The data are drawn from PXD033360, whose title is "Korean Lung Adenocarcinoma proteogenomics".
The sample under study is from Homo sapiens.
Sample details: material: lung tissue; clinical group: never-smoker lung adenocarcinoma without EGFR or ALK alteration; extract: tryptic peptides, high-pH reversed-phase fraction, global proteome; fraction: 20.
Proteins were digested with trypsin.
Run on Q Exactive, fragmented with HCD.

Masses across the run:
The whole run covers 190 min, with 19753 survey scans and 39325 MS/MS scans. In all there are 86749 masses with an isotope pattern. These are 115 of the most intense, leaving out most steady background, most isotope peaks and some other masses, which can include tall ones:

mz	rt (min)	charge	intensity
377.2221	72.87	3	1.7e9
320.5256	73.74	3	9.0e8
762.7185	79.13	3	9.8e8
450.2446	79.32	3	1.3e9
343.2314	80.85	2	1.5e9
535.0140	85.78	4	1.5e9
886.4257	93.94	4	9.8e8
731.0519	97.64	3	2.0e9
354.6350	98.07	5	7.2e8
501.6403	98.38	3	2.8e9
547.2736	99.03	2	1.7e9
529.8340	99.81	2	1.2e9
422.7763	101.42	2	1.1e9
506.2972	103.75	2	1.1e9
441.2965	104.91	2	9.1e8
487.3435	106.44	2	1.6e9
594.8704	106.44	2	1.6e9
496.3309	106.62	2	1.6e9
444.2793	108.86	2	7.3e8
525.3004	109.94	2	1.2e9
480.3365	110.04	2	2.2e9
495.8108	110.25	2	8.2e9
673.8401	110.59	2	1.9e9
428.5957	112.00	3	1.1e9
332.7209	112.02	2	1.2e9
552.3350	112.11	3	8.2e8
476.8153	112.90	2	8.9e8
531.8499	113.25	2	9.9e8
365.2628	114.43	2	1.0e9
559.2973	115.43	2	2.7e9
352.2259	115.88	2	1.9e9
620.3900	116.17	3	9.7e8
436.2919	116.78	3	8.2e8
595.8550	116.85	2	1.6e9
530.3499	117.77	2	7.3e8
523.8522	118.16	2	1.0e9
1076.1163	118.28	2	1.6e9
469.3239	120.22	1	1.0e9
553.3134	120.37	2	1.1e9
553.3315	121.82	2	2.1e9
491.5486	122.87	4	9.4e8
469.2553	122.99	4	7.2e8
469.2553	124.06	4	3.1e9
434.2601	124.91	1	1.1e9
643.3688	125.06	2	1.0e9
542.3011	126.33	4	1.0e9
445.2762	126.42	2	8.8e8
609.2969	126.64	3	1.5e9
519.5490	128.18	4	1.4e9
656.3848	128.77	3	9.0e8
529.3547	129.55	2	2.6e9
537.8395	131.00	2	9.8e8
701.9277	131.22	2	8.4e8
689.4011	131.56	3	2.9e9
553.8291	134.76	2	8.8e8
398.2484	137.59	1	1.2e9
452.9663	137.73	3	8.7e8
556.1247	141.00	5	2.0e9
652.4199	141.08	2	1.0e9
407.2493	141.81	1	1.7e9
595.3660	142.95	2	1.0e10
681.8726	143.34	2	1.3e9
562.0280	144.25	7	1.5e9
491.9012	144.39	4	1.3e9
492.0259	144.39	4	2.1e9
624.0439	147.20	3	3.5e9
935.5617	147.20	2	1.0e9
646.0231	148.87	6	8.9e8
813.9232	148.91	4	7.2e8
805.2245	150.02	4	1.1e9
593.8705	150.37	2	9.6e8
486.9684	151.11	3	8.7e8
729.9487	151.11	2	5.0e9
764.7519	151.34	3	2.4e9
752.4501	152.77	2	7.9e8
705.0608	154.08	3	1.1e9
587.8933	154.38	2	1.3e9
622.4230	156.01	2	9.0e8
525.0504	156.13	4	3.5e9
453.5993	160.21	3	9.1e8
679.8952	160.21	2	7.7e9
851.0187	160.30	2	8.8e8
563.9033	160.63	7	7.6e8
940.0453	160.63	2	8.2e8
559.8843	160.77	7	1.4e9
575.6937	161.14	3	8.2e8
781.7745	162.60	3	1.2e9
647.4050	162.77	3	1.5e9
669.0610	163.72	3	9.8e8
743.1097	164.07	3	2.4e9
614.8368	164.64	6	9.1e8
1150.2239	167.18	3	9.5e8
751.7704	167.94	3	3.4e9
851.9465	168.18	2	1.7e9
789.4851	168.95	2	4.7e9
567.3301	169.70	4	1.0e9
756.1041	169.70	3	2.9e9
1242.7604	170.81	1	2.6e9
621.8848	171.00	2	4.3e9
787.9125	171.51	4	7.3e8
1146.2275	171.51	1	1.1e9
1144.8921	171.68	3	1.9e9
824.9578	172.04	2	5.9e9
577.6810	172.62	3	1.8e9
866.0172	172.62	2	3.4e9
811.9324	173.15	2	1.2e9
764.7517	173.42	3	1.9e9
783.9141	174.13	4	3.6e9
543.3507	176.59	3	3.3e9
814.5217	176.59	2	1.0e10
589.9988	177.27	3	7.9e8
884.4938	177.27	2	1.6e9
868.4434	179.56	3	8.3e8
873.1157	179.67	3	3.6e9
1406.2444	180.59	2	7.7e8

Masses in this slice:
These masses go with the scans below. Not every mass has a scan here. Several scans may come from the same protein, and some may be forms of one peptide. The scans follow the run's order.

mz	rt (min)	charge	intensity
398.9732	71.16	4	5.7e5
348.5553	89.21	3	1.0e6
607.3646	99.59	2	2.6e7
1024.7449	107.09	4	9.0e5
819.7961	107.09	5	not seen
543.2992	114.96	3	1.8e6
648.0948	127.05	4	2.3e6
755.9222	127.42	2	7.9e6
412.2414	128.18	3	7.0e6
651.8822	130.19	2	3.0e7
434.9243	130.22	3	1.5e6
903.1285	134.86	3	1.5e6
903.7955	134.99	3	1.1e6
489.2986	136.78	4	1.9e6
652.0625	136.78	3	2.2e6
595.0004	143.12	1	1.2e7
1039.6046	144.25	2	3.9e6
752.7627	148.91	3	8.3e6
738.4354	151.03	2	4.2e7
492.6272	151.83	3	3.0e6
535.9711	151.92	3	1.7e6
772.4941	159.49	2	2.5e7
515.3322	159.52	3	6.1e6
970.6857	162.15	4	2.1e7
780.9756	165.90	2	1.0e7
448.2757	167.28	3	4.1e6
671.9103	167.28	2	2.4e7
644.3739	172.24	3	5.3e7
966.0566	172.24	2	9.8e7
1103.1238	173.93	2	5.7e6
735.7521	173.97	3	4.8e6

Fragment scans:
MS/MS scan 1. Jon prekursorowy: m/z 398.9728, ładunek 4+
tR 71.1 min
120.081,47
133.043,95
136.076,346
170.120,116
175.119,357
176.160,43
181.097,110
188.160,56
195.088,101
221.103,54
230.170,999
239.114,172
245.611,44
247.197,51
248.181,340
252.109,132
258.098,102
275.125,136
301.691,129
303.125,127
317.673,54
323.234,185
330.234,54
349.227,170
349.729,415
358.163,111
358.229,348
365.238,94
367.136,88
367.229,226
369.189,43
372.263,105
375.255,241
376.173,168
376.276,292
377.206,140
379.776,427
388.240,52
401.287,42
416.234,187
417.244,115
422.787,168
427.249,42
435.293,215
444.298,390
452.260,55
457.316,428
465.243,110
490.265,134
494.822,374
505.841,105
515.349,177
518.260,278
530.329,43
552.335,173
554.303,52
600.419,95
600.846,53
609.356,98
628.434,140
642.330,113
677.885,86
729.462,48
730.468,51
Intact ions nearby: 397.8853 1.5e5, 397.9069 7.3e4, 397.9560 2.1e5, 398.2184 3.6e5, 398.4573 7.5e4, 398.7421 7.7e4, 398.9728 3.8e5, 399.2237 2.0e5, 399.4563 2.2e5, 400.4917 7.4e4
Marked peaks: 221.10 = b_2-H2O | 230.17 = tag ion | 239.11 = b_2 | 245.61 = b_4++ | 303.13 = b_5++ | 323.23 = y_3++ | 358.16 = b_3-H2O | 367.14 = internal-HND | 376.17 = b_3 | 376.28 = y_1 | 379.78 = y_4++ | 435.29 = y_5-H2O++ | 444.30 = y_5++ | 452.26 = y_9+++ | 494.82 = y_6++ | 515.35 = y_2-NH3 | 552.34 = y_7++ | 600.85 = y_8-NH3++ | 609.36 = y_8++ | 628.43 = y_3-NH3 | 677.89 = y_9++
Leading candidate: THHNDTELIRK(tmt) (confidence 0.99)
Protein: GMP synthase [glutamine-hydrolyzing] (GMPS, P49915)

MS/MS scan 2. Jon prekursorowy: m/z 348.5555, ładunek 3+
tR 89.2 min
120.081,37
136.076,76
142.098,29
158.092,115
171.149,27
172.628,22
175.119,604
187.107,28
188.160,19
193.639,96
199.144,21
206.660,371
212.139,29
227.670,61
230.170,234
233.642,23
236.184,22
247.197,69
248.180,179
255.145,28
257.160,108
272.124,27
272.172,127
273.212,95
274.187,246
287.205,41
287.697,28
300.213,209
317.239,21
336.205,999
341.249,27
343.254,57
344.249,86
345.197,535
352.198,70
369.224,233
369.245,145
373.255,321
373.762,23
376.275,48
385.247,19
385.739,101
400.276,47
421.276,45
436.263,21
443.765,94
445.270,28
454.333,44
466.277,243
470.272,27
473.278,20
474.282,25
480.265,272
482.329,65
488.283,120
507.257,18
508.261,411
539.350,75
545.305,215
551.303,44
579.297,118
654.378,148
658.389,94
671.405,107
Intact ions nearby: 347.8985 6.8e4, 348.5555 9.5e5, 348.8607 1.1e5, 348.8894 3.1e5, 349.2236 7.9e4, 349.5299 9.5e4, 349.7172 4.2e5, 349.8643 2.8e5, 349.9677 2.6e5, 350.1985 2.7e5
Marked peaks: 158.09 = y_1-NH3 | 171.15 = internal-VV-CO | 175.12 = y_1 | 193.64 = b_1++ | 199.14 = internal-VV | 230.17 = tag ion | 257.16 = y_2-NH3 | 272.12 = internal-GDV | 274.19 = y_2 | 336.21 = b_4++ | 373.26 = y_3 | 385.74 = b_5++ | 470.27 = y_4-H2O | 482.33 = b_2-NH3 | 488.28 = y_4 | 539.35 = b_3-NH3 | 545.31 = y_5 | 654.38 = b_4-NH3 | 658.39 = y_6 | 671.41 = b_4
Leading candidate: (tmt)-RIGDVVR (confidence 0.50) / (tmt)-RLGDVVR (confidence 0.50)
Protein: Ras-related protein Rab-34 (RAB34, Q9BZG1) (or a close relative)

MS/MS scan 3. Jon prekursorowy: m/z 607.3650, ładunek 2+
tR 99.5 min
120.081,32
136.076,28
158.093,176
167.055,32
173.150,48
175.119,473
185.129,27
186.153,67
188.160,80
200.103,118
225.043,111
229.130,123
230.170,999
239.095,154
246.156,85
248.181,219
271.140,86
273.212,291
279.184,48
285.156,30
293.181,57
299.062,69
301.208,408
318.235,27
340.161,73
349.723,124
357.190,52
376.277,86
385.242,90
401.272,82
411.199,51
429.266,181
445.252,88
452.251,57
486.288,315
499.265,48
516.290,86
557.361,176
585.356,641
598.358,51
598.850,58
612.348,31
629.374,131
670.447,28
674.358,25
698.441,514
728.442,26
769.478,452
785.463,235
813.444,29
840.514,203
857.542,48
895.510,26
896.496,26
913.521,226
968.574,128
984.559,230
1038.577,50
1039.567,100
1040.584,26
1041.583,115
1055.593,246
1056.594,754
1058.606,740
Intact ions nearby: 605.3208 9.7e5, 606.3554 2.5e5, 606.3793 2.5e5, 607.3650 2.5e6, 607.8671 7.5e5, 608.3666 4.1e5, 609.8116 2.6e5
Marked peaks: 158.09 = y_1-NH3 | 175.12 = y_1 | 185.13 = internal-LA | 200.10 = internal-AQ | 229.13 = y_2-NH3 | 230.17 = tag ion | 246.16 = y_2 | 271.14 = internal-AAQ | 273.21 = a_1 | 285.16 = internal-QGV | 301.21 = b_1 | 357.19 = y_3-NH3 | 401.27 = a_2 | 429.27 = b_2 | 445.25 = y_4 | 486.29 = b_3 | 499.27 = y_5-NH3 | 516.29 = y_5 | 557.36 = a_4 | 585.36 = b_4 | 598.36 = p-H2O++ | 598.85 = p-NH3++ | 612.35 = y_6-NH3 | 629.37 = y_6 | 670.45 = a_5 | 698.44 = b_5 | 728.44 = y_7 | 769.48 = b_6 | 785.46 = y_8 | 840.51 = b_7 | 896.50 = y_9-NH3 | 913.52 = y_9 | 968.57 = b_8
Leading candidate: (tmt)-AQGVLAAQAR (confidence 0.99)
Protein: Laminin subunit beta-2 (LAMB2, P55268)

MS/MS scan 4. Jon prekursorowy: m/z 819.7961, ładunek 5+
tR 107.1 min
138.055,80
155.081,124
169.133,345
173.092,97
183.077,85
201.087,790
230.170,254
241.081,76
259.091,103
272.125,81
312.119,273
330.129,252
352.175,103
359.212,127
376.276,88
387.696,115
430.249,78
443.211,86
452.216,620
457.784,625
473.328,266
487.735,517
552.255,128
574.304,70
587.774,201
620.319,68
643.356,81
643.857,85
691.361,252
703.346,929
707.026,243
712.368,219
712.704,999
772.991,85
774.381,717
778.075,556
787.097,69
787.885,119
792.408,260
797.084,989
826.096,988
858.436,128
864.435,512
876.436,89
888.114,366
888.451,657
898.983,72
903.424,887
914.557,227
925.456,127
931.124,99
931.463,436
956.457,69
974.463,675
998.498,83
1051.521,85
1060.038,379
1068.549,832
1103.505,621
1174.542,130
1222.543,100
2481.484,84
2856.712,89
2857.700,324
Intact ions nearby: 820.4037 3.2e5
Marked peaks: 155.08 = internal-GP | 173.09 = internal-EA-CO | 183.08 = internal-EA-H2O | 201.09 = internal-EA | 230.17 = tag ion | 241.08 = internal-EE-H2O | 259.09 = internal-EE | 272.13 = internal-AEA | 312.12 = internal-EAE-H2O | 330.13 = internal-EAE | 359.21 = b_1 | 376.28 = y_1 | 430.25 = b_2 | 457.78 = y_6++ | 473.33 = y_2 | 574.30 = b_4 | 643.36 = y_10++ | 643.86 = y_10++ isotope | 703.35 = b_5 | 712.70 = y_19+++ | 774.38 = b_6 | 778.08 = y_21+++ | 797.08 = y_22+++ | 826.10 = y_23+++ | 864.44 = y_24+++ | 888.11 = y_25+++ | 888.45 = y_25+++ isotope | 903.42 = b_7 | 914.56 = y_6 | 931.12 = y_26+++ | 931.46 = y_26+++ isotope | 956.46 = b_8-H2O | 974.46 = b_8 | 1060.04 = y_19-NH3++ | 1068.55 = y_19++ | 1103.51 = b_9 | 1174.54 = b_10
Leading candidate: (tmt)-EASGEAEAEAEEADSGPVPGGERPAGEGQGEPTSRPK(tmt) isolated at M+1 (confidence 0.99)
Protein: Calmodulin-regulated spectrin-associated protein 3 (CAMSAP3, Q9P1Y5)

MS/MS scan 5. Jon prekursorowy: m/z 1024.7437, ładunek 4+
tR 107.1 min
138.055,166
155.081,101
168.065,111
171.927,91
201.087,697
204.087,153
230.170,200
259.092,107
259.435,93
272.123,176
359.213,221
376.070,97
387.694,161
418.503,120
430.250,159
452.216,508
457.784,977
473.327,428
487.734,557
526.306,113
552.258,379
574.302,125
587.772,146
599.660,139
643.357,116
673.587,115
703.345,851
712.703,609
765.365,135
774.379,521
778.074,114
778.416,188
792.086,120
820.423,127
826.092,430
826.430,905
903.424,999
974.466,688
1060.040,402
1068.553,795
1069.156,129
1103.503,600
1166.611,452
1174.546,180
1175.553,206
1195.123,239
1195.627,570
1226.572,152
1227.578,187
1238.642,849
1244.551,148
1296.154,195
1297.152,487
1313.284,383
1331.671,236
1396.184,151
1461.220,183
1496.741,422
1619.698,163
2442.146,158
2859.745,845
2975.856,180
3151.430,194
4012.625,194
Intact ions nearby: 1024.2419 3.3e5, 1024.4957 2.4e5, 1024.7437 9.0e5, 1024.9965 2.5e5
Marked peaks: 155.08 = internal-GP | 201.09 = internal-EA | 230.17 = tag ion | 259.09 = internal-EE | 272.12 = internal-AEA | 359.21 = b_1 | 430.25 = b_2 | 457.78 = y_6++ | 473.33 = y_2 | 574.30 = b_4 | 643.36 = y_10++ | 703.35 = b_5 | 712.70 = y_19+++ | 774.38 = b_6 | 778.07 = y_21+++ | 778.42 = y_21+++ isotope | 826.09 = y_23+++ | 826.43 = y_23+++ isotope | 903.42 = b_7 | 974.47 = b_8 | 1060.04 = y_19-NH3++ | 1068.55 = y_19++ | 1103.50 = b_9 | 1166.61 = y_21++ | 1174.55 = b_10 | 1175.55 = b_10 isotope | 1195.12 = y_22++ | 1195.63 = y_22++ isotope | 1238.64 = y_23++ | 1296.15 = y_24++ | 1331.67 = y_25++ | 1396.18 = y_26++
Leading candidate: (tmt)-EASGEAEAEAEEADSGPVPGGERPAGEGQGEPTSRPK(tmt) isolated at M+2 (confidence 0.99)
Protein: Calmodulin-regulated spectrin-associated protein 3 (CAMSAP3, Q9P1Y5)

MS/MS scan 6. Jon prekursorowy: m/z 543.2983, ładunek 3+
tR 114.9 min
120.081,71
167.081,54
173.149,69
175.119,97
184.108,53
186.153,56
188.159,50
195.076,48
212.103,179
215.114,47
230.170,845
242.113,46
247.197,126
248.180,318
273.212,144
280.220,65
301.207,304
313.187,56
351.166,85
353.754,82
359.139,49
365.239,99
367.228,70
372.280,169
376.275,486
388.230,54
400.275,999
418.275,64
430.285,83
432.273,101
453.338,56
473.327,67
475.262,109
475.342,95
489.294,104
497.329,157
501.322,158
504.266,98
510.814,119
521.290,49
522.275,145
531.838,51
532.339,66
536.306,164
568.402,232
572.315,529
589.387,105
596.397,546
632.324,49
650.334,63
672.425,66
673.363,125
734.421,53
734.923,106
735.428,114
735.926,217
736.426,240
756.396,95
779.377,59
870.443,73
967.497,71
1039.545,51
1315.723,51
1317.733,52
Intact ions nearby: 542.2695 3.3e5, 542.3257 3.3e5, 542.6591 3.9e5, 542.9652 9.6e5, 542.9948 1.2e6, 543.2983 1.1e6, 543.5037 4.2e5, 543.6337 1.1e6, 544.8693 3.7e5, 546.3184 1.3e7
Marked peaks: 175.12 = y_1 | 215.11 = y_2-NH3 | 230.17 = tag ion | 242.11 = internal-PSG | 273.21 = a_1 | 301.21 = b_1 | 359.14 = internal-PNM(ox) | 372.28 = a_2 | 388.23 = y_4 | 400.28 = b_2 | 475.26 = y_5 | 497.33 = b_3 | 568.40 = a_4 | 572.32 = y_6 | 596.40 = b_4 | 673.36 = y_7 | 756.40 = y_8-CH4SO | 870.44 = y_9-CH4SO | 967.50 = y_10-CH4SO
Leading candidate: (tmt)-AVPVPNM(ox)TPSGVGR isolated at M+1 (confidence 0.90) / (tmt)-AVPVP(ox)NMTPSGVGR isolated at M+1 (confidence 0.10)
Protein: Pyridoxal-dependent decarboxylase domain-containing protein 1 (PDXDC1, Q6P996)

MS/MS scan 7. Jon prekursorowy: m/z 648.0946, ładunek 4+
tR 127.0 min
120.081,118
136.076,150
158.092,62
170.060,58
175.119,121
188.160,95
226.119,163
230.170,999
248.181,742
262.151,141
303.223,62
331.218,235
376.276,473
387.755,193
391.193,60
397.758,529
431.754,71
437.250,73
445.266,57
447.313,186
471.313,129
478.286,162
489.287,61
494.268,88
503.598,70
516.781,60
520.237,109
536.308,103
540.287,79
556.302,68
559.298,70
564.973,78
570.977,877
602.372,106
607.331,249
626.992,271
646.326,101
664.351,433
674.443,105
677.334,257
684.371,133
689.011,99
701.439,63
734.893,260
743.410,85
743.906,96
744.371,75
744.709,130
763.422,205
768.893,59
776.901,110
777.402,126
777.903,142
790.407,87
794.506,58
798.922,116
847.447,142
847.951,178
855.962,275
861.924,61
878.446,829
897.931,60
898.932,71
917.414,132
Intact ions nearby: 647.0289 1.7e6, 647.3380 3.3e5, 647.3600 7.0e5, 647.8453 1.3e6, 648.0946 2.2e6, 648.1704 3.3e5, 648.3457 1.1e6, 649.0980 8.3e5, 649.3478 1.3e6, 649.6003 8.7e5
Marked peaks: 120.08 = imm. F | 136.08 = imm. Y | 226.12 = internal-PQ | 230.17 = tag ion | 303.22 = a_1 | 331.22 = b_1 | 376.28 = y_1 | 397.76 = y_4++ | 478.29 = b_2 | 570.98 = y_12+++ | 607.33 = b_3 | 664.35 = b_4 | 684.37 = y_9-NH3++ | 734.89 = y_10-NH3++ | 743.41 = y_10++ | 743.91 = y_10++ isotope | 763.42 = b_5 | 794.51 = y_4 | 798.92 = y_11-NH3++ | 847.45 = y_12-NH3++ | 847.95 = y_12-NH3++ isotope | 855.96 = y_12++ | 878.45 = b_6 | 897.93 = b_14++
Leading candidate: (tmt)-TFEGVDPQTTSMRDVYRK(tmt) isolated at M+1 (confidence 0.99)
Protein: Rab GDP dissociation inhibitor alpha (GDI1, P31150)

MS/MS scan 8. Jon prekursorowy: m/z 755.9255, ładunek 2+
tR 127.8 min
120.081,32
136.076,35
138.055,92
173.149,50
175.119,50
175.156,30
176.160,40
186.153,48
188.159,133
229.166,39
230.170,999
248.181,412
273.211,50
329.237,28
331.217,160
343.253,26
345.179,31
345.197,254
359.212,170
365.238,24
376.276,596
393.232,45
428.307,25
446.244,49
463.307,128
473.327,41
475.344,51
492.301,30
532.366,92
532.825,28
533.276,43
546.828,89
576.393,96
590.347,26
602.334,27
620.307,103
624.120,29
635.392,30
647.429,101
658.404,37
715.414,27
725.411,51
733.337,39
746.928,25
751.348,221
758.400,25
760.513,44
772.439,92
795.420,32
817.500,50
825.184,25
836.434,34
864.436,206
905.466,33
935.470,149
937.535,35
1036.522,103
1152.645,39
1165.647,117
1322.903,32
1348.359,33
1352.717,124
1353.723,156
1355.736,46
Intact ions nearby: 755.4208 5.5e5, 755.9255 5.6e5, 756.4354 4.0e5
Marked peaks: 230.17 = tag ion | 331.22 = a_1 | 359.21 = b_1 | 376.28 = y_1 | 446.24 = b_2 | 475.34 = y_2 | 533.28 = b_3 | 576.39 = y_3 | 620.31 = b_4 | 647.43 = y_4 | 733.34 = b_5-H2O | 746.93 = p-H2O++ | 751.35 = b_5 | 760.51 = y_5 | 836.43 = a_6 | 864.44 = b_6 | 935.47 = b_7 | 1036.52 = b_8 | 1152.65 = y_9
Leading candidate: (tmt)-ESSSMLATVK(tmt) (confidence 0.90)
Protein: Protein ITPRID2 (ITPRID2, P28290)

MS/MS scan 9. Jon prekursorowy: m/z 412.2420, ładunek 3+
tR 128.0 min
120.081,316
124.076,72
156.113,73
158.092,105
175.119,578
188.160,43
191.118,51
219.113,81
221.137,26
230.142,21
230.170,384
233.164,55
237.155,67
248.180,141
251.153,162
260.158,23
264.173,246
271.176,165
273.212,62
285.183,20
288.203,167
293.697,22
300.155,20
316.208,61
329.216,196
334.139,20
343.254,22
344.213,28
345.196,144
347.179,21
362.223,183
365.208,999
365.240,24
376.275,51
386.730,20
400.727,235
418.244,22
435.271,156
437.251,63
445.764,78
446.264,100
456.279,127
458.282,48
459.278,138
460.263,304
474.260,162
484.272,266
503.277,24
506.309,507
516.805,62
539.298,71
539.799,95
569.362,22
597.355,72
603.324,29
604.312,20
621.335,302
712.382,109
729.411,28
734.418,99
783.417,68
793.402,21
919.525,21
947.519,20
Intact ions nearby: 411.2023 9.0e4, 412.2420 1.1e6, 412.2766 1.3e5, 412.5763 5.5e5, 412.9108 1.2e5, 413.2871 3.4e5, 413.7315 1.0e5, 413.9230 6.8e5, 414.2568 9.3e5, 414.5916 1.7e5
Marked peaks: 120.08 = imm. F | 158.09 = y_1-NH3 | 175.12 = y_1 | 191.12 = internal-AF-CO | 219.11 = internal-AF | 230.17 = tag ion | 251.15 = b_2++ | 271.18 = y_2-NH3 | 288.20 = y_2 | 300.16 = internal-IDA | 334.14 = internal-DAF | 345.20 = b_1 | 365.21 = b_4++ | 400.73 = b_5++ | 418.24 = y_3-NH3 | 435.27 = y_3 | 437.25 = y_7-NH3++ | 445.76 = y_7++ | 474.26 = b_6++ | 484.27 = b_2-NH3 | 506.31 = y_4 | 597.36 = b_3-NH3 | 603.32 = y_5-H2O | 604.31 = y_5-NH3 | 621.34 = y_5 | 712.38 = b_4-NH3 | 729.41 = b_4 | 734.42 = y_6 | 783.42 = b_5-NH3 | 919.53 = a_6 | 947.52 = b_6
Leading candidate: (tmt)-DRIDAFLR (confidence 0.99)
Protein: Nucleolar protein 6 (NOL6, Q9H6R4)

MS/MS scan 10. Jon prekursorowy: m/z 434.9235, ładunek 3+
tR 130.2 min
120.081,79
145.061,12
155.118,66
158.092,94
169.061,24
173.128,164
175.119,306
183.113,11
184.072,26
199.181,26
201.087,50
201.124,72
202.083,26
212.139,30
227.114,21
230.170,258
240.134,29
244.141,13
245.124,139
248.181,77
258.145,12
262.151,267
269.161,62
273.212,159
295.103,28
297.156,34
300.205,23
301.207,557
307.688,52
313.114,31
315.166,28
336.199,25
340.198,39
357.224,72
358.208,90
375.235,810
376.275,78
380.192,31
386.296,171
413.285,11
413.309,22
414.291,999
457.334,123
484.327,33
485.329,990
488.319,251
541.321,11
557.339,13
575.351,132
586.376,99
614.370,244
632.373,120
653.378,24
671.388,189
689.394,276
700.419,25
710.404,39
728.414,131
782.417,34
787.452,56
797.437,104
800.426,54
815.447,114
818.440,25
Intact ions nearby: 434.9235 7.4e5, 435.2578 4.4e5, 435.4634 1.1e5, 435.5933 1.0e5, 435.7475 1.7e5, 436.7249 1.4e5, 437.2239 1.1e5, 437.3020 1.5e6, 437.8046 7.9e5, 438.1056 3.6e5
Marked peaks: 145.06 = internal-GS | 158.09 = y_1-NH3 | 173.13 = internal-SI-CO | 175.12 = y_1 | 183.11 = internal-SI-H2O | 184.07 = internal-GGS-H2O | 201.09 = internal-AE | 201.12 = internal-SI | 202.08 = internal-GGS | 230.17 = tag ion | 240.13 = internal-GSI-H2O | 244.14 = y_2-H2O | 245.12 = y_2-NH3 | 258.15 = internal-GSI | 262.15 = y_2 | 273.21 = a_1 | 301.21 = b_1 | 307.69 = y_6-H2O++ | 315.17 = internal-GGSI | 336.20 = y_7-H2O++ | 357.22 = y_3-H2O | 358.21 = y_3-NH3 | 375.24 = y_3 | 386.30 = a_2 | 414.29 = b_2 | 457.33 = a_3 | 485.33 = b_3 | 488.32 = y_4 | 557.34 = y_5-H2O | 575.35 = y_5 | 586.38 = a_4 | 614.37 = b_4 | 632.37 = y_6 | 653.38 = b_5-H2O | 671.39 = b_5 | 689.39 = y_7 | 700.42 = a_6 | 710.40 = b_6-H2O | 728.41 = b_6 | 787.45 = a_7 | 797.44 = b_7-H2O | 800.43 = y_8-H2O | 815.45 = b_7 | 818.44 = y_8
Leading candidate: (tmt)-ALAEGGSILSR (confidence 0.99)
Protein: Laminin subunit beta-2 (LAMB2, P55268)

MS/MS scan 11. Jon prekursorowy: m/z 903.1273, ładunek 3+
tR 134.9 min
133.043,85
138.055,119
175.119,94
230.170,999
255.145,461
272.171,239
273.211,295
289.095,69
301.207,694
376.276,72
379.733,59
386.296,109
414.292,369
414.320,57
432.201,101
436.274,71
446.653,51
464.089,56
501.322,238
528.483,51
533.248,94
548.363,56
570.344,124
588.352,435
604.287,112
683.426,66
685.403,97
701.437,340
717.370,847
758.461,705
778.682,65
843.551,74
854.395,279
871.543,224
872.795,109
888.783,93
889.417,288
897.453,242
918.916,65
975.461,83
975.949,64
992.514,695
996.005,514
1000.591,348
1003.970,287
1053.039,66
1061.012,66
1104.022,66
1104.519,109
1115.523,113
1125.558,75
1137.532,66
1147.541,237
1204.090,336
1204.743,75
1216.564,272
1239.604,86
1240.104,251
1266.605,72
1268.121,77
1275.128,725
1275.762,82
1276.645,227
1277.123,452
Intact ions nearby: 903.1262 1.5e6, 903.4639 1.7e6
Marked peaks: 133.04 = imm. C(cam) | 175.12 = y_1 | 230.17 = tag ion | 255.15 = y_2-NH3 | 272.17 = y_2 | 273.21 = a_1 | 289.10 = internal-C(cam)Q | 301.21 = b_1 | 386.30 = a_2 | 414.29 = b_2 | 432.20 = y_3 | 501.32 = b_3 | 533.25 = y_4 | 570.34 = b_4-H2O | 588.35 = b_4 | 604.29 = y_5 | 683.43 = b_5-H2O | 701.44 = b_5 | 717.37 = y_6 | 758.46 = b_6 | 843.55 = a_7 | 854.40 = y_15++ | 871.54 = b_7 | 889.42 = y_8 | 897.45 = p-NH3+++ | 918.92 = y_16++ | 975.46 = y_17++ | 996.01 = b_17++ | 1000.59 = b_8 | 1003.97 = y_18++ | 1104.02 = y_20++ | 1104.52 = y_20++ isotope | 1115.52 = y_10-NH3 | 1147.54 = y_21++ | 1204.09 = y_22++ | 1216.56 = y_11-NH3
Leading candidate: (tmt)-AISSIGLEC(cam)QSVTSRGDLATC(cam)PR (confidence 0.99)
Protein: Resistin (RETN, Q9HD89)

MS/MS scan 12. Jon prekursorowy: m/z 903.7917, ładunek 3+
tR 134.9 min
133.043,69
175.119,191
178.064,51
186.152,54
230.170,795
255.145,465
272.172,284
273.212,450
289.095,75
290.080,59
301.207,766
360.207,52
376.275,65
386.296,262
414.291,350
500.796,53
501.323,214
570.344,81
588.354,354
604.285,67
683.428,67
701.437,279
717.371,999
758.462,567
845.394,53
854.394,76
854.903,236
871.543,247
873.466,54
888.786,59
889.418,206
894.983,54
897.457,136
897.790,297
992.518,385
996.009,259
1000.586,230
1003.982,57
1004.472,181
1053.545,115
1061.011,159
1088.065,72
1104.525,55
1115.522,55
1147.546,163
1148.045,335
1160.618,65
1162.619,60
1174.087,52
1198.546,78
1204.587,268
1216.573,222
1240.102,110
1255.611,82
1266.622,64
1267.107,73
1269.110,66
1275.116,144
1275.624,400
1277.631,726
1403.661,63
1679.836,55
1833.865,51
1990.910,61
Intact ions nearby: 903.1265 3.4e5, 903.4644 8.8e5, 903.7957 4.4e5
Marked peaks: 133.04 = imm. C(cam) | 175.12 = y_1 | 230.17 = tag ion | 255.15 = y_2-NH3 | 272.17 = y_2 | 273.21 = a_1 | 289.10 = internal-C(cam)Q | 290.08 = internal-EC(cam) | 301.21 = b_1 | 386.30 = a_2 | 414.29 = b_2 | 501.32 = b_3 | 570.34 = b_4-H2O | 588.35 = b_4 | 604.29 = y_5 | 683.43 = b_5-H2O | 701.44 = b_5 | 717.37 = y_6 | 758.46 = b_6 | 845.39 = y_15-H2O++ | 854.39 = y_15++ | 871.54 = b_7 | 889.42 = y_8 | 897.46 = p-NH3+++ | 897.79 = p-NH3+++ isotope | 996.01 = b_17++ | 1000.59 = b_8 | 1088.07 = b_19++ | 1115.52 = y_10-NH3 | 1147.55 = y_21++ | 1148.05 = y_21++ isotope | 1160.62 = b_9 | 1216.57 = y_11-NH3
Leading candidate: (tmt)-AISSIGLEC(cam)QSVTSRGDLATC(cam)PR isolated at M+2 (confidence 0.45) / (tmt)-AISSIGLEC(cam)Q(deam)SVTSRGDLATC(cam)PR isolated at M+1 (confidence 0.45)
Protein: Resistin (RETN, Q9HD89)

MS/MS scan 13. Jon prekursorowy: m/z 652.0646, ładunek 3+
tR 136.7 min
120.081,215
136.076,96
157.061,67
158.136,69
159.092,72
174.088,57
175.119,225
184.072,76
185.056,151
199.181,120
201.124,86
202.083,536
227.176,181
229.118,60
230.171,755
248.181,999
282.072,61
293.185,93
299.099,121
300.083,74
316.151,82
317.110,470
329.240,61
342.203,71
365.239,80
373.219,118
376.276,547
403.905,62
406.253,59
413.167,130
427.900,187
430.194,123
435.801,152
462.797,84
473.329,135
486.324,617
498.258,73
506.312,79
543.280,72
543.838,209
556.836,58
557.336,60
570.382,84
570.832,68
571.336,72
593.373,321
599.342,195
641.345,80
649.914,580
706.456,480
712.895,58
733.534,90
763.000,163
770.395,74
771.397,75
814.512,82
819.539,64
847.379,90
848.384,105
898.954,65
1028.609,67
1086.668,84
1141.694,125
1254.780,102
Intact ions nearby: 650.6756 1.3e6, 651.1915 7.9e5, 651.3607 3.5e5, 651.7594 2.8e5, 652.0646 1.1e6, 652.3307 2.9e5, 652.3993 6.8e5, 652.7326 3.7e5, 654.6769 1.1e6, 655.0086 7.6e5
Marked peaks: 174.09 = a_2 | 184.07 = b_2-H2O | 185.06 = b_2-NH3 | 199.18 = internal-LL-CO | 201.12 = internal-DL-CO | 202.08 = b_2 | 227.18 = internal-LL | 229.12 = internal-DL | 230.17 = tag ion | 299.10 = b_3-H2O | 300.08 = b_3-NH3 | 316.15 = internal-SDL | 317.11 = b_3 | 342.20 = internal-DLL | 376.28 = y_1 | 413.17 = b_4-NH3 | 430.19 = b_4 | 435.80 = y_3++ | 486.32 = y_4++ | 543.28 = b_5 | 543.84 = y_5++ | 593.37 = y_6++ | 649.91 = y_7++ | 706.46 = y_8++ | 733.53 = y_2 | 763.00 = y_9++ | 819.54 = y_10++ | 1086.67 = y_5
Leading candidate: NSDLLLLVDTHK(tmt)K(tmt) (confidence 0.99)
Protein: Protein GOLM2 (GOLM2, Q6P4E1)

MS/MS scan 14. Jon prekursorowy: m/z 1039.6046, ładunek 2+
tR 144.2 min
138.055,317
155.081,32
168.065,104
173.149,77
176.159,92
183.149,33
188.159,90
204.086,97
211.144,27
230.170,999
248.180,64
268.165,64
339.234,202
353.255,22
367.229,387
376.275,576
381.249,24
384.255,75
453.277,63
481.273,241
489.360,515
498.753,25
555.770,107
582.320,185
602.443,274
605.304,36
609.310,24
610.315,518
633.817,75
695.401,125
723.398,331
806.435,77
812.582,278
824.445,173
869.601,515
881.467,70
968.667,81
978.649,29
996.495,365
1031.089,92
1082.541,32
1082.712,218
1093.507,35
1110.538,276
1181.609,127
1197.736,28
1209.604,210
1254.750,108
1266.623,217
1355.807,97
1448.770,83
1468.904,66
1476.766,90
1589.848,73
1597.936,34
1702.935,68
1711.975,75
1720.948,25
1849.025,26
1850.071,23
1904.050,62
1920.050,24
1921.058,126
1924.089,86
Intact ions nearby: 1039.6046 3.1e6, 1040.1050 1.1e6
Marked peaks: 155.08 = internal-GP | 183.15 = internal-PL-CO | 211.14 = internal-PL | 230.17 = tag ion | 268.17 = internal-GPL | 339.23 = a_1 | 367.23 = b_1 | 376.28 = y_1 | 381.25 = internal-GPLI | 453.28 = a_2 | 481.27 = b_2 | 489.36 = y_2 | 498.75 = b_7++ | 555.77 = b_8++ | 582.32 = a_3 | 602.44 = y_3 | 605.30 = b_9++ | 610.32 = b_3 | 633.82 = b_10++ | 695.40 = a_4 | 723.40 = b_4 | 806.44 = b_5-H2O | 812.58 = y_5 | 824.45 = b_5 | 869.60 = y_6 | 881.47 = b_6 | 968.67 = y_7 | 996.50 = b_7 | 1031.09 = p-NH3++ | 1082.54 = a_8 | 1082.71 = y_8 | 1093.51 = b_8-NH3 | 1110.54 = b_8 | 1181.61 = a_9 | 1197.74 = y_9 | 1209.60 = b_9 | 1254.75 = y_10 | 1266.62 = b_10 | 1355.81 = y_11 | 1448.77 = a_12 | 1468.90 = y_12 | 1476.77 = b_12 | 1589.85 = b_13 | 1597.94 = y_13 | 1702.94 = b_14 | 1711.98 = y_14
Leading candidate: (tmt)-HNELTGDNVGPLILK(tmt) (confidence 0.99)
Protein: CDGSH iron-sulfur domain-containing protein 2 (CISD2, Q8N5K1)

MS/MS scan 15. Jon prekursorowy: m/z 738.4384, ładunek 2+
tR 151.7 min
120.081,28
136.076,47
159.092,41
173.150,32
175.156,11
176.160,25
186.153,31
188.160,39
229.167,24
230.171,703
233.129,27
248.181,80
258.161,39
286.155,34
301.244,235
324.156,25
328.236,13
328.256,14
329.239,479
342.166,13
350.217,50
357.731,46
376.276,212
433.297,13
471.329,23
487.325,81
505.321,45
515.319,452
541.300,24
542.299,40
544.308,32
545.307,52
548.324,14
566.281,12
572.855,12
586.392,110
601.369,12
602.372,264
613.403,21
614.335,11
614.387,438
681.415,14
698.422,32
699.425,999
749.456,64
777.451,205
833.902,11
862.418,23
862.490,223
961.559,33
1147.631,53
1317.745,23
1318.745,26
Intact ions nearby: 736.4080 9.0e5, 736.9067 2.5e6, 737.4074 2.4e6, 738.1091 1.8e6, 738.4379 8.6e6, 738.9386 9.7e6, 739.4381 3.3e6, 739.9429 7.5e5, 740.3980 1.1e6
Marked peaks: 136.08 = imm. Y | 159.09 = imm. W | 230.17 = tag ion | 258.16 = internal-WV-CO | 286.16 = internal-WV | 301.24 = a_1 | 324.16 = internal-PPE | 329.24 = b_1 | 350.22 = y_4++ | 376.28 = y_1 | 487.33 = a_2 | 505.32 = y_2 | 515.32 = b_2 | 586.39 = a_3 | 602.37 = y_3 | 614.39 = b_3 | 681.42 = y_4-H2O | 699.43 = y_4 | 749.46 = a_4 | 777.45 = b_4 | 862.49 = y_5 | 961.56 = y_6 | 1147.63 = y_7
Leading candidate: (tmt)-VWVYPPEK(tmt) (confidence 0.99)
Protein: Hemopexin (HPX, P02790)

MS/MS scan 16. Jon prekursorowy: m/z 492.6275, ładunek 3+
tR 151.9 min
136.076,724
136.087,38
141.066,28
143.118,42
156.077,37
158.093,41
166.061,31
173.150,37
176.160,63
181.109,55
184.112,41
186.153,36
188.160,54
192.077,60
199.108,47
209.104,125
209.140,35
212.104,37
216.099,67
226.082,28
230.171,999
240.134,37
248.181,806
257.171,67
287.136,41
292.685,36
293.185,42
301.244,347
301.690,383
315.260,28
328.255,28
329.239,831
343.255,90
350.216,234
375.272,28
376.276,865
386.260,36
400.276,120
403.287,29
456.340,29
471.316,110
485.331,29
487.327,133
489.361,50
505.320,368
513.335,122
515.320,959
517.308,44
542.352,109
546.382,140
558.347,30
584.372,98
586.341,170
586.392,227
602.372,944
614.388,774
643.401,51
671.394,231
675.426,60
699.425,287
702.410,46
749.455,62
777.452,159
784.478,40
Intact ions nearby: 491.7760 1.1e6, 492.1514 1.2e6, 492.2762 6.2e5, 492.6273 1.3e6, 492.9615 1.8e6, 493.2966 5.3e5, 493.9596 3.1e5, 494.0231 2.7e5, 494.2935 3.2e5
Same neutral mass as scan 15, at another charge and at about the same time. Recurring here: scan 15's b_2, b_3, b_4, y_1, y_2, y_3, y_4 and y_4++.
Marked peaks: 136.08 = imm. Y | 230.17 = tag ion | 292.69 = y_3-H2O++ | 301.24 = a_1 | 301.69 = y_3++ | 329.24 = b_1 | 350.22 = y_4++ | 376.28 = y_1 | 487.33 = a_2 | 505.32 = y_2 | 515.32 = b_2 | 586.39 = a_3 | 602.37 = y_3 | 614.39 = b_3 | 699.43 = y_4 | 749.46 = a_4 | 777.45 = b_4
Leading candidate: (tmt)-VWVYPPEK(tmt) (confidence 0.99)
Protein: Hemopexin (HPX, P02790)

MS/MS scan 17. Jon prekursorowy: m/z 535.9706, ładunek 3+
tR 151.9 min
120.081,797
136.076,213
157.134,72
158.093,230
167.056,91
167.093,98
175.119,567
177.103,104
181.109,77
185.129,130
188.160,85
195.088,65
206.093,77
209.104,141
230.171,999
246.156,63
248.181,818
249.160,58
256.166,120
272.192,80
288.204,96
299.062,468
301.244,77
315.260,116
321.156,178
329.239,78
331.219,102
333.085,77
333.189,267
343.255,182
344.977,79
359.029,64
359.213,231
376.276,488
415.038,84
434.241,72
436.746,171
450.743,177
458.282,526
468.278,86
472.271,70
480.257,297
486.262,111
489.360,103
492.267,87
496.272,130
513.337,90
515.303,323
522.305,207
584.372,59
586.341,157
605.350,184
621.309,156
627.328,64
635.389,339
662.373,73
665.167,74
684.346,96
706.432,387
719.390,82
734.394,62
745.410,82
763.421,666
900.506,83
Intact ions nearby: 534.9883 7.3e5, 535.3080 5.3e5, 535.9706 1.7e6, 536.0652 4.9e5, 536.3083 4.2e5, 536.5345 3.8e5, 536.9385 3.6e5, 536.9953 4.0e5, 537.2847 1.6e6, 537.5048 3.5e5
Marked peaks: 120.08 = imm. F | 136.08 = imm. Y | 157.13 = internal-AL-CO | 158.09 = y_1-NH3 | 167.09 = internal-GH-CO | 175.12 = y_1 | 181.11 = internal-HA-CO | 185.13 = internal-AL | 195.09 = internal-GH | 209.10 = internal-HA | 230.17 = tag ion | 256.17 = internal-ALA | 315.26 = a_1 | 321.16 = y_2-NH3 | 343.26 = b_1 | 434.24 = y_3-NH3 | 450.74 = b_6++ | 458.28 = b_2 | 486.26 = b_7++ | 522.31 = y_4 | 605.35 = b_3 | 635.39 = y_5 | 706.43 = y_6 | 745.41 = b_5-H2O | 763.42 = b_5 | 900.51 = y_8
Leading candidate: (tmt)-IDFTGHALALYR (confidence 0.99)
Protein: Rab GDP dissociation inhibitor alpha (GDI1, P31150) (or a close relative)

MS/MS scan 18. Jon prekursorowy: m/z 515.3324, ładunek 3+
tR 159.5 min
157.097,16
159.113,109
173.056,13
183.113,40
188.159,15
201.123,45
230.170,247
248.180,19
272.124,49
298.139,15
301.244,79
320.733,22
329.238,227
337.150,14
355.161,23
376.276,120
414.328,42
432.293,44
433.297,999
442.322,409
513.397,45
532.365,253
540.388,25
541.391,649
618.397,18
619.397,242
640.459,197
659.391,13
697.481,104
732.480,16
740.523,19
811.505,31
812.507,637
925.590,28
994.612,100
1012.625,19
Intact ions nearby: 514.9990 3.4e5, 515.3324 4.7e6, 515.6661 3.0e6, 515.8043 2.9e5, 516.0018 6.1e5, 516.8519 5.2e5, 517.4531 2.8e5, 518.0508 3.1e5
Marked peaks: 157.10 = internal-VG | 173.06 = internal-GD | 183.11 = internal-LS-H2O | 201.12 = internal-LS | 230.17 = tag ion | 272.12 = internal-VGD | 301.24 = a_1 | 329.24 = b_1 | 376.28 = y_1 | 414.33 = a_2 | 433.30 = y_2 | 442.32 = b_2 | 513.40 = a_3 | 532.37 = y_3 | 541.39 = b_3 | 619.40 = y_4 | 640.46 = b_4 | 697.48 = b_5 | 732.48 = y_5 | 812.51 = b_6 | 925.59 = b_7 | 994.61 = b_8-H2O | 1012.63 = b_8
Leading candidate: (tmt)-VIVVGDLSVGK(tmt) (confidence 0.99)
Protein: Ras-related protein Rab-34 (RAB34, Q9BZG1)

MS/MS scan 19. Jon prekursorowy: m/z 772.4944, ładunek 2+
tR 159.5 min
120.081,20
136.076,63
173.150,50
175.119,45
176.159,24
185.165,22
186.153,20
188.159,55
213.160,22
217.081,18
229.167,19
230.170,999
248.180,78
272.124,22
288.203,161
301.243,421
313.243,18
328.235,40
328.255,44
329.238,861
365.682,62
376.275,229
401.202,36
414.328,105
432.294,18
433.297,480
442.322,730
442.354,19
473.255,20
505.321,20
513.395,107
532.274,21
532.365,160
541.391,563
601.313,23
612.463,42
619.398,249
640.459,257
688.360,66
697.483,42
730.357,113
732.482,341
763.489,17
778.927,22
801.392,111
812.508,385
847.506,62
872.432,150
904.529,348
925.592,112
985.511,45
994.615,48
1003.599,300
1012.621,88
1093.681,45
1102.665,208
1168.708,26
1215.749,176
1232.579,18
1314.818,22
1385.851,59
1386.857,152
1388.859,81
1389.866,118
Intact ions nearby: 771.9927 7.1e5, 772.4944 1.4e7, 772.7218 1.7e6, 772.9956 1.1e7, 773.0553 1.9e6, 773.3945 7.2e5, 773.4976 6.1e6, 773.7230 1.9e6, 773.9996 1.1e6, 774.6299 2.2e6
The same neutral mass as scan 18, in a different charge state and at about the same time. Shared peaks include that scan's b_6, b_7, b_8, y_1, y_2, y_3, y_4 and y_5.
Marked peaks: 185.17 = internal-IV-CO | 213.16 = internal-IV | 230.17 = tag ion | 272.12 = internal-VGD | 301.24 = a_1 | 329.24 = b_1 | 376.28 = y_1 | 414.33 = a_2 | 433.30 = y_2 | 442.32 = b_2 | 513.40 = a_3 | 532.37 = y_3 | 541.39 = b_3 | 612.46 = a_4 | 619.40 = y_4 | 640.46 = b_4 | 697.48 = b_5 | 732.48 = y_5 | 763.49 = p-H2O++ | 812.51 = b_6 | 847.51 = y_6 | 904.53 = y_7 | 925.59 = b_7 | 994.62 = b_8-H2O | 1003.60 = y_8 | 1012.62 = b_8 | 1093.68 = b_9-H2O | 1102.67 = y_9 | 1168.71 = b_10 | 1215.75 = y_10
Leading candidate: (tmt)-VIVVGDLSVGK(tmt) (confidence 0.99)
Protein: Ras-related protein Rab-34 (RAB34, Q9BZG1)

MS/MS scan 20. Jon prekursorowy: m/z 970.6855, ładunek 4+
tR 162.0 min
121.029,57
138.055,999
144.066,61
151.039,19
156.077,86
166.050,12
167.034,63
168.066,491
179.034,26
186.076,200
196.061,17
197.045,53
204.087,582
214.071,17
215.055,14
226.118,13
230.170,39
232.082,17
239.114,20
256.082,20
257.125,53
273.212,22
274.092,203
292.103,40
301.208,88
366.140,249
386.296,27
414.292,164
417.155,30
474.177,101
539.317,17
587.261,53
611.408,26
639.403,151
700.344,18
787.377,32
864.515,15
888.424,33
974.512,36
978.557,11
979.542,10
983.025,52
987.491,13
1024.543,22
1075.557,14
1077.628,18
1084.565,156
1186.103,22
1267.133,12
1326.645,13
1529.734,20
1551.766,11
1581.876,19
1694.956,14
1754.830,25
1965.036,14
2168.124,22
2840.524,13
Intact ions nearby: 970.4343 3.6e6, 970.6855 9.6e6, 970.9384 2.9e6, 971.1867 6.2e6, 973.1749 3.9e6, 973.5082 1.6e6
Marked peaks: 138.06 = oxonium HexNAc fragment | 144.07 = oxonium HexNAc fragment | 156.08 = y_1 | 168.07 = oxonium HexNAc-2H2O | 186.08 = oxonium HexNAc-H2O | 204.09 = oxonium HexNAc | 226.12 = internal-PQ | 230.17 = tag ion | 239.11 = y_2-H2O | 257.13 = y_2 | 273.21 = a_1 | 274.09 = oxonium NeuAc-H2O | 292.10 = oxonium NeuAc | 301.21 = b_1 | 366.14 = oxonium HexHexNAc | 386.30 = a_2 | 414.29 = b_2 | 417.16 = y_3 | 474.18 = y_4 | 587.26 = y_5 | 611.41 = a_4 | 639.40 = b_4 | 700.34 = y_6 | 787.38 = y_7 | 864.52 = b_6 | 888.42 = y_8 | 978.56 = b_7 | 983.03 = Y0++ | 987.49 = y_9 | 1077.63 = b_8 | 1084.57 = Y1++ | 1186.10 = Y2++ | 1267.13 = Y3++ | 1326.65 = y_12 | 1551.77 = y_14 | 1965.04 = Y0 | 2168.12 = Y1
Leading candidate: (tmt)-ALPQPQN(HexNAc4Hex5NeuAc1)VTSLLGC(cam)TH isolated at M+1 (confidence 0.90)
Protein: Hemopexin (HPX, P02790)

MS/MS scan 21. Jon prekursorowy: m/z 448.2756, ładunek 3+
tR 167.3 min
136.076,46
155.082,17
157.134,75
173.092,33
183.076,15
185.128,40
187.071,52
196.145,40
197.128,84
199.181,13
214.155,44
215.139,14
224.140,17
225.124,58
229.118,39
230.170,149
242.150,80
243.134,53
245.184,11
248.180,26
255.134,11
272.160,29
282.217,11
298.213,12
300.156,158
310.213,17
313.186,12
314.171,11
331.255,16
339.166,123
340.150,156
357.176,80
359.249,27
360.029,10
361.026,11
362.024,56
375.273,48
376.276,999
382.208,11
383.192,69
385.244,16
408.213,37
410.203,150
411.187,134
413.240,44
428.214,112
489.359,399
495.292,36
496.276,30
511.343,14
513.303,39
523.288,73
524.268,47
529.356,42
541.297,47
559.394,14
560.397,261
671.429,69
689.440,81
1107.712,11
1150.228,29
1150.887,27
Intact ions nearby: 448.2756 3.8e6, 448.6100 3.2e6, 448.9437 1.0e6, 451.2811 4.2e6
Marked peaks: 157.13 = internal-AL-CO | 185.13 = internal-AL | 187.07 = internal-DA | 214.16 = a_2 | 215.14 = internal-LE-CO | 224.14 = b_2-H2O | 225.12 = b_2-NH3 | 229.12 = internal-LD | 230.17 = tag ion | 242.15 = b_2 | 243.13 = internal-LE | 245.18 = y_2++ | 298.21 = internal-ALL | 300.16 = internal-LDA | 314.17 = internal-LEA | 339.17 = b_3-H2O | 340.15 = b_3-NH3 | 357.18 = b_3 | 359.25 = y_1-NH3 | 376.28 = y_1 | 410.20 = b_4-H2O | 411.19 = b_4-NH3 | 413.24 = internal-LDAL | 428.21 = b_4 | 489.36 = y_2 | 513.30 = a_5 | 523.29 = b_5-H2O | 524.27 = b_5-NH3 | 541.30 = b_5 | 560.40 = y_3 | 671.43 = y_4-H2O | 689.44 = y_4
Leading candidate: QLDALLEALK(tmt) (confidence 0.99)
Protein: Laminin subunit beta-2 (LAMB2, P55268)

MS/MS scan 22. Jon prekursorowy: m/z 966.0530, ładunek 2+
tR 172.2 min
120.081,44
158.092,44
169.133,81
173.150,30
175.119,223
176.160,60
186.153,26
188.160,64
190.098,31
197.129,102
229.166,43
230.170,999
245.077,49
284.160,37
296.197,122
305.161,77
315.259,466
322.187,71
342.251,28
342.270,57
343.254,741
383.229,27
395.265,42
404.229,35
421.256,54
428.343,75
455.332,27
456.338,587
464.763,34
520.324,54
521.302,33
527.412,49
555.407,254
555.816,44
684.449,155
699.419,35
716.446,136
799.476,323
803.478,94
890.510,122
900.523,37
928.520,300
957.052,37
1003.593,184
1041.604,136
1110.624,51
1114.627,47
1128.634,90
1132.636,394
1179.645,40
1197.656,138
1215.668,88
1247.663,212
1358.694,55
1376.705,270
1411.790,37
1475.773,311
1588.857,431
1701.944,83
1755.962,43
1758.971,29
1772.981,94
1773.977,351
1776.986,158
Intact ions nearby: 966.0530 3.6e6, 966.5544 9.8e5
Marked peaks: 120.08 = imm. F | 158.09 = y_1-NH3 | 169.13 = internal-PV-CO | 175.12 = y_1 | 197.13 = internal-PV | 230.17 = tag ion | 245.08 = internal-ED | 284.16 = internal-SPV | 296.20 = internal-PVV | 305.16 = y_2-NH3 | 315.26 = a_1 | 322.19 = y_2 | 343.25 = b_1 | 383.23 = internal-SPVV | 395.27 = internal-PVVV | 404.23 = y_3-NH3 | 421.26 = y_3 | 428.34 = a_2 | 456.34 = b_2 | 520.32 = y_4 | 527.41 = a_3 | 555.41 = b_3 | 684.45 = b_4 | 699.42 = y_6-NH3 | 716.45 = y_6 | 799.48 = b_5 | 803.48 = y_7 | 890.51 = y_8 | 900.52 = a_6 | 928.52 = b_6 | 957.05 = p-H2O++ | 1003.59 = y_9 | 1041.60 = b_7 | 1110.62 = b_8-H2O | 1114.63 = y_10-H2O | 1128.63 = b_8 | 1132.64 = y_10 | 1197.66 = b_9-H2O | 1215.67 = b_9 | 1247.66 = y_11 | 1358.69 = y_12-H2O | 1376.71 = y_12 | 1411.79 = b_11 | 1475.77 = y_13 | 1588.86 = y_14
Leading candidate: (tmt)-ILVEDELSSPVVVFR (confidence 0.99)
Protein: Pyridoxal-dependent decarboxylase domain-containing protein 1 (PDXDC1, Q6P996) (or a close relative)

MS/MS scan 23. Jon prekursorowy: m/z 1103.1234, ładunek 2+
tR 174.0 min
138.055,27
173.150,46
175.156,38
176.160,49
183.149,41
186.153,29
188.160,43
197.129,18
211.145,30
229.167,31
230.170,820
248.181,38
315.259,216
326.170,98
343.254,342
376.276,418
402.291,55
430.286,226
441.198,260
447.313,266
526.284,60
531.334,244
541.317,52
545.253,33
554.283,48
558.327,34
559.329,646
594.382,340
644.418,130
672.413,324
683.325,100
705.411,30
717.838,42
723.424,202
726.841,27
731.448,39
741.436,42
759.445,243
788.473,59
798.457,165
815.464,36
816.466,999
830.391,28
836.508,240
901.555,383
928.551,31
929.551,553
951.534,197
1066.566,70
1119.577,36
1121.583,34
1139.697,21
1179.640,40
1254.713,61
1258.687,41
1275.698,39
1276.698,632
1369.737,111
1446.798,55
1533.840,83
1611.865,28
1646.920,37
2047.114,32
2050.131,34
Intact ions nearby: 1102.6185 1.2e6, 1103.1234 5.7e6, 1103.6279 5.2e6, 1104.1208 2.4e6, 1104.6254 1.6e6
Marked peaks: 183.15 = internal-IP-CO | 211.15 = internal-IP | 230.17 = tag ion | 315.26 = a_1 | 326.17 = internal-PLD | 343.25 = b_1 | 376.28 = y_1 | 402.29 = a_2 | 430.29 = b_2 | 441.20 = internal-PLDD | 447.31 = y_2 | 531.33 = a_3 | 541.32 = b_3-H2O | 554.28 = internal-PLDDI | 559.33 = b_3 | 594.38 = y_3 | 644.42 = a_4 | 672.41 = b_4 | 683.33 = internal-PLDDIE | 705.41 = y_4-H2O | 723.42 = y_4 | 731.45 = a_5 | 741.44 = b_5-H2O | 759.45 = b_5 | 788.47 = a_6 | 798.46 = b_6-H2O | 816.47 = b_6 | 836.51 = y_5 | 901.56 = a_7 | 929.55 = b_7 | 951.53 = y_6 | 1066.57 = y_7 | 1139.70 = b_9 | 1179.64 = y_8 | 1254.71 = b_10 | 1258.69 = y_9-H2O | 1276.70 = y_9 | 1369.74 = b_11 | 1446.80 = y_11 | 1533.84 = y_12 | 1611.87 = b_13 | 1646.92 = y_13
Leading candidate: (tmt)-LSEISGIPLDDIEFAK(tmt) (confidence 0.99)
Protein: Ubiquitin carboxyl-terminal hydrolase 47 (USP47, Q96K76)

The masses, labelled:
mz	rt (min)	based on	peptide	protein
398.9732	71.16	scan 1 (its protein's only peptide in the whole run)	THHNDTELIRK(tmt)	GMPS (rests on one peptide)
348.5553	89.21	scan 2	(tmt)-RIGDVVR (I or L uncertain)	RAB34 (or a close relative)
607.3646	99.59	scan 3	(tmt)-AQGVLAAQAR	LAMB2
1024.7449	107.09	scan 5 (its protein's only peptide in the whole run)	(tmt)-EASGEAEAEAEEADSGPVPGGERPAGEGQGEPTSRPK(tmt) isolated at M+2	CAMSAP3 (rests on one peptide)
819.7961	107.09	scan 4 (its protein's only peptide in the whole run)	(tmt)-EASGEAEAEAEEADSGPVPGGERPAGEGQGEPTSRPK(tmt) isolated at M+1	CAMSAP3 (rests on one peptide)
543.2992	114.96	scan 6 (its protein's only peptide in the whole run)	(tmt)-AVPVPNM(ox)TPSGVGR isolated at M+1 (site uncertain)	PDXDC1 (rests on one peptide)
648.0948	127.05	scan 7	(tmt)-TFEGVDPQTTSMRDVYRK(tmt) isolated at M+1	GDI1
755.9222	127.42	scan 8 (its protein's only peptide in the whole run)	(tmt)-ESSSMLATVK(tmt)	ITPRID2 (rests on one peptide)
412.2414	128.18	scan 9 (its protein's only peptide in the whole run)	(tmt)-DRIDAFLR	NOL6 (rests on one peptide)
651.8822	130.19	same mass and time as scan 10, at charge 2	(tmt)-ALAEGGSILSR	LAMB2
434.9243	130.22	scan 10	(tmt)-ALAEGGSILSR	LAMB2
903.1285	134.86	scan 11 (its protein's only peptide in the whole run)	(tmt)-AISSIGLEC(cam)QSVTSRGDLATC(cam)PR	RETN (rests on one peptide)
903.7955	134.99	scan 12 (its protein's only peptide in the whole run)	(tmt)-AISSIGLEC(cam)QSVTSRGDLATC(cam)PR isolated at M+2 (uncertain)	RETN (rests on one peptide)
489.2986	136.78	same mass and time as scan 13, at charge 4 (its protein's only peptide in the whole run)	NSDLLLLVDTHK(tmt)K(tmt)	GOLM2 (rests on one peptide)
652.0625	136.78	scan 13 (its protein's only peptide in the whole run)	NSDLLLLVDTHK(tmt)K(tmt)	GOLM2 (rests on one peptide)
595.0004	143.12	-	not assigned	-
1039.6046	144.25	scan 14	(tmt)-HNELTGDNVGPLILK(tmt)	CISD2
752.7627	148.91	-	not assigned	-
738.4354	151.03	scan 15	(tmt)-VWVYPPEK(tmt)	HPX
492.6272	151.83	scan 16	(tmt)-VWVYPPEK(tmt)	HPX
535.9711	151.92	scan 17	(tmt)-IDFTGHALALYR	GDI1 (or a close relative)
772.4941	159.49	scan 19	(tmt)-VIVVGDLSVGK(tmt)	RAB34
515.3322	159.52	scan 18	(tmt)-VIVVGDLSVGK(tmt)	RAB34
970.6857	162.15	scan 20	(tmt)-ALPQPQN(HexNAc4Hex5NeuAc1)VTSLLGC(cam)TH isolated at M+1	HPX
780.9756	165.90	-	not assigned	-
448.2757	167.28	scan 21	QLDALLEALK(tmt)	LAMB2
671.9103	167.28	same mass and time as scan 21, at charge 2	QLDALLEALK(tmt)	LAMB2
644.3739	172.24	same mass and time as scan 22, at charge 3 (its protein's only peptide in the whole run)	(tmt)-ILVEDELSSPVVVFR	PDXDC1 (or a close relative) (rests on one peptide)
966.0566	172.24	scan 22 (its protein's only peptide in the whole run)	(tmt)-ILVEDELSSPVVVFR	PDXDC1 (or a close relative) (rests on one peptide)
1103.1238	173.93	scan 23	(tmt)-LSEISGIPLDDIEFAK(tmt)	USP47
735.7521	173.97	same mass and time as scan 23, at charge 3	(tmt)-LSEISGIPLDDIEFAK(tmt)	USP47

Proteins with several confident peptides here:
- Scans 2, 18 and 19: 2 peptides of Ras-related protein Rab-34 (RAB34, Q9BZG1). These scans cover residues 55-65 and 232-238 of its 259 residues. 1 of the peptides could also come from a close relative.
- Scans 3, 10 and 21: 3 peptides of Laminin subunit beta-2 (LAMB2, P55268). These scans cover residues 1466-1476, 1662-1671 and 1721-1730 of its 1798 residues.
- Scans 6 and 22: 2 peptides of Pyridoxal-dependent decarboxylase domain-containing protein 1 (PDXDC1, Q6P996). These scans cover residues 379-393 and 407-420 of its 788 residues. 1 of the peptides could also come from a close relative.
- Scans 7 and 17: 2 peptides of Rab GDP dissociation inhibitor alpha (GDI1, P31150). These scans cover residues 157-174 and 182-193 of its 447 residues. 1 of the peptides could also come from a close relative.
- Scans 15, 16 and 20: 2 peptides of Hemopexin (HPX, P02790). These scans cover residues 116-123 and 447-462 of its 462 residues.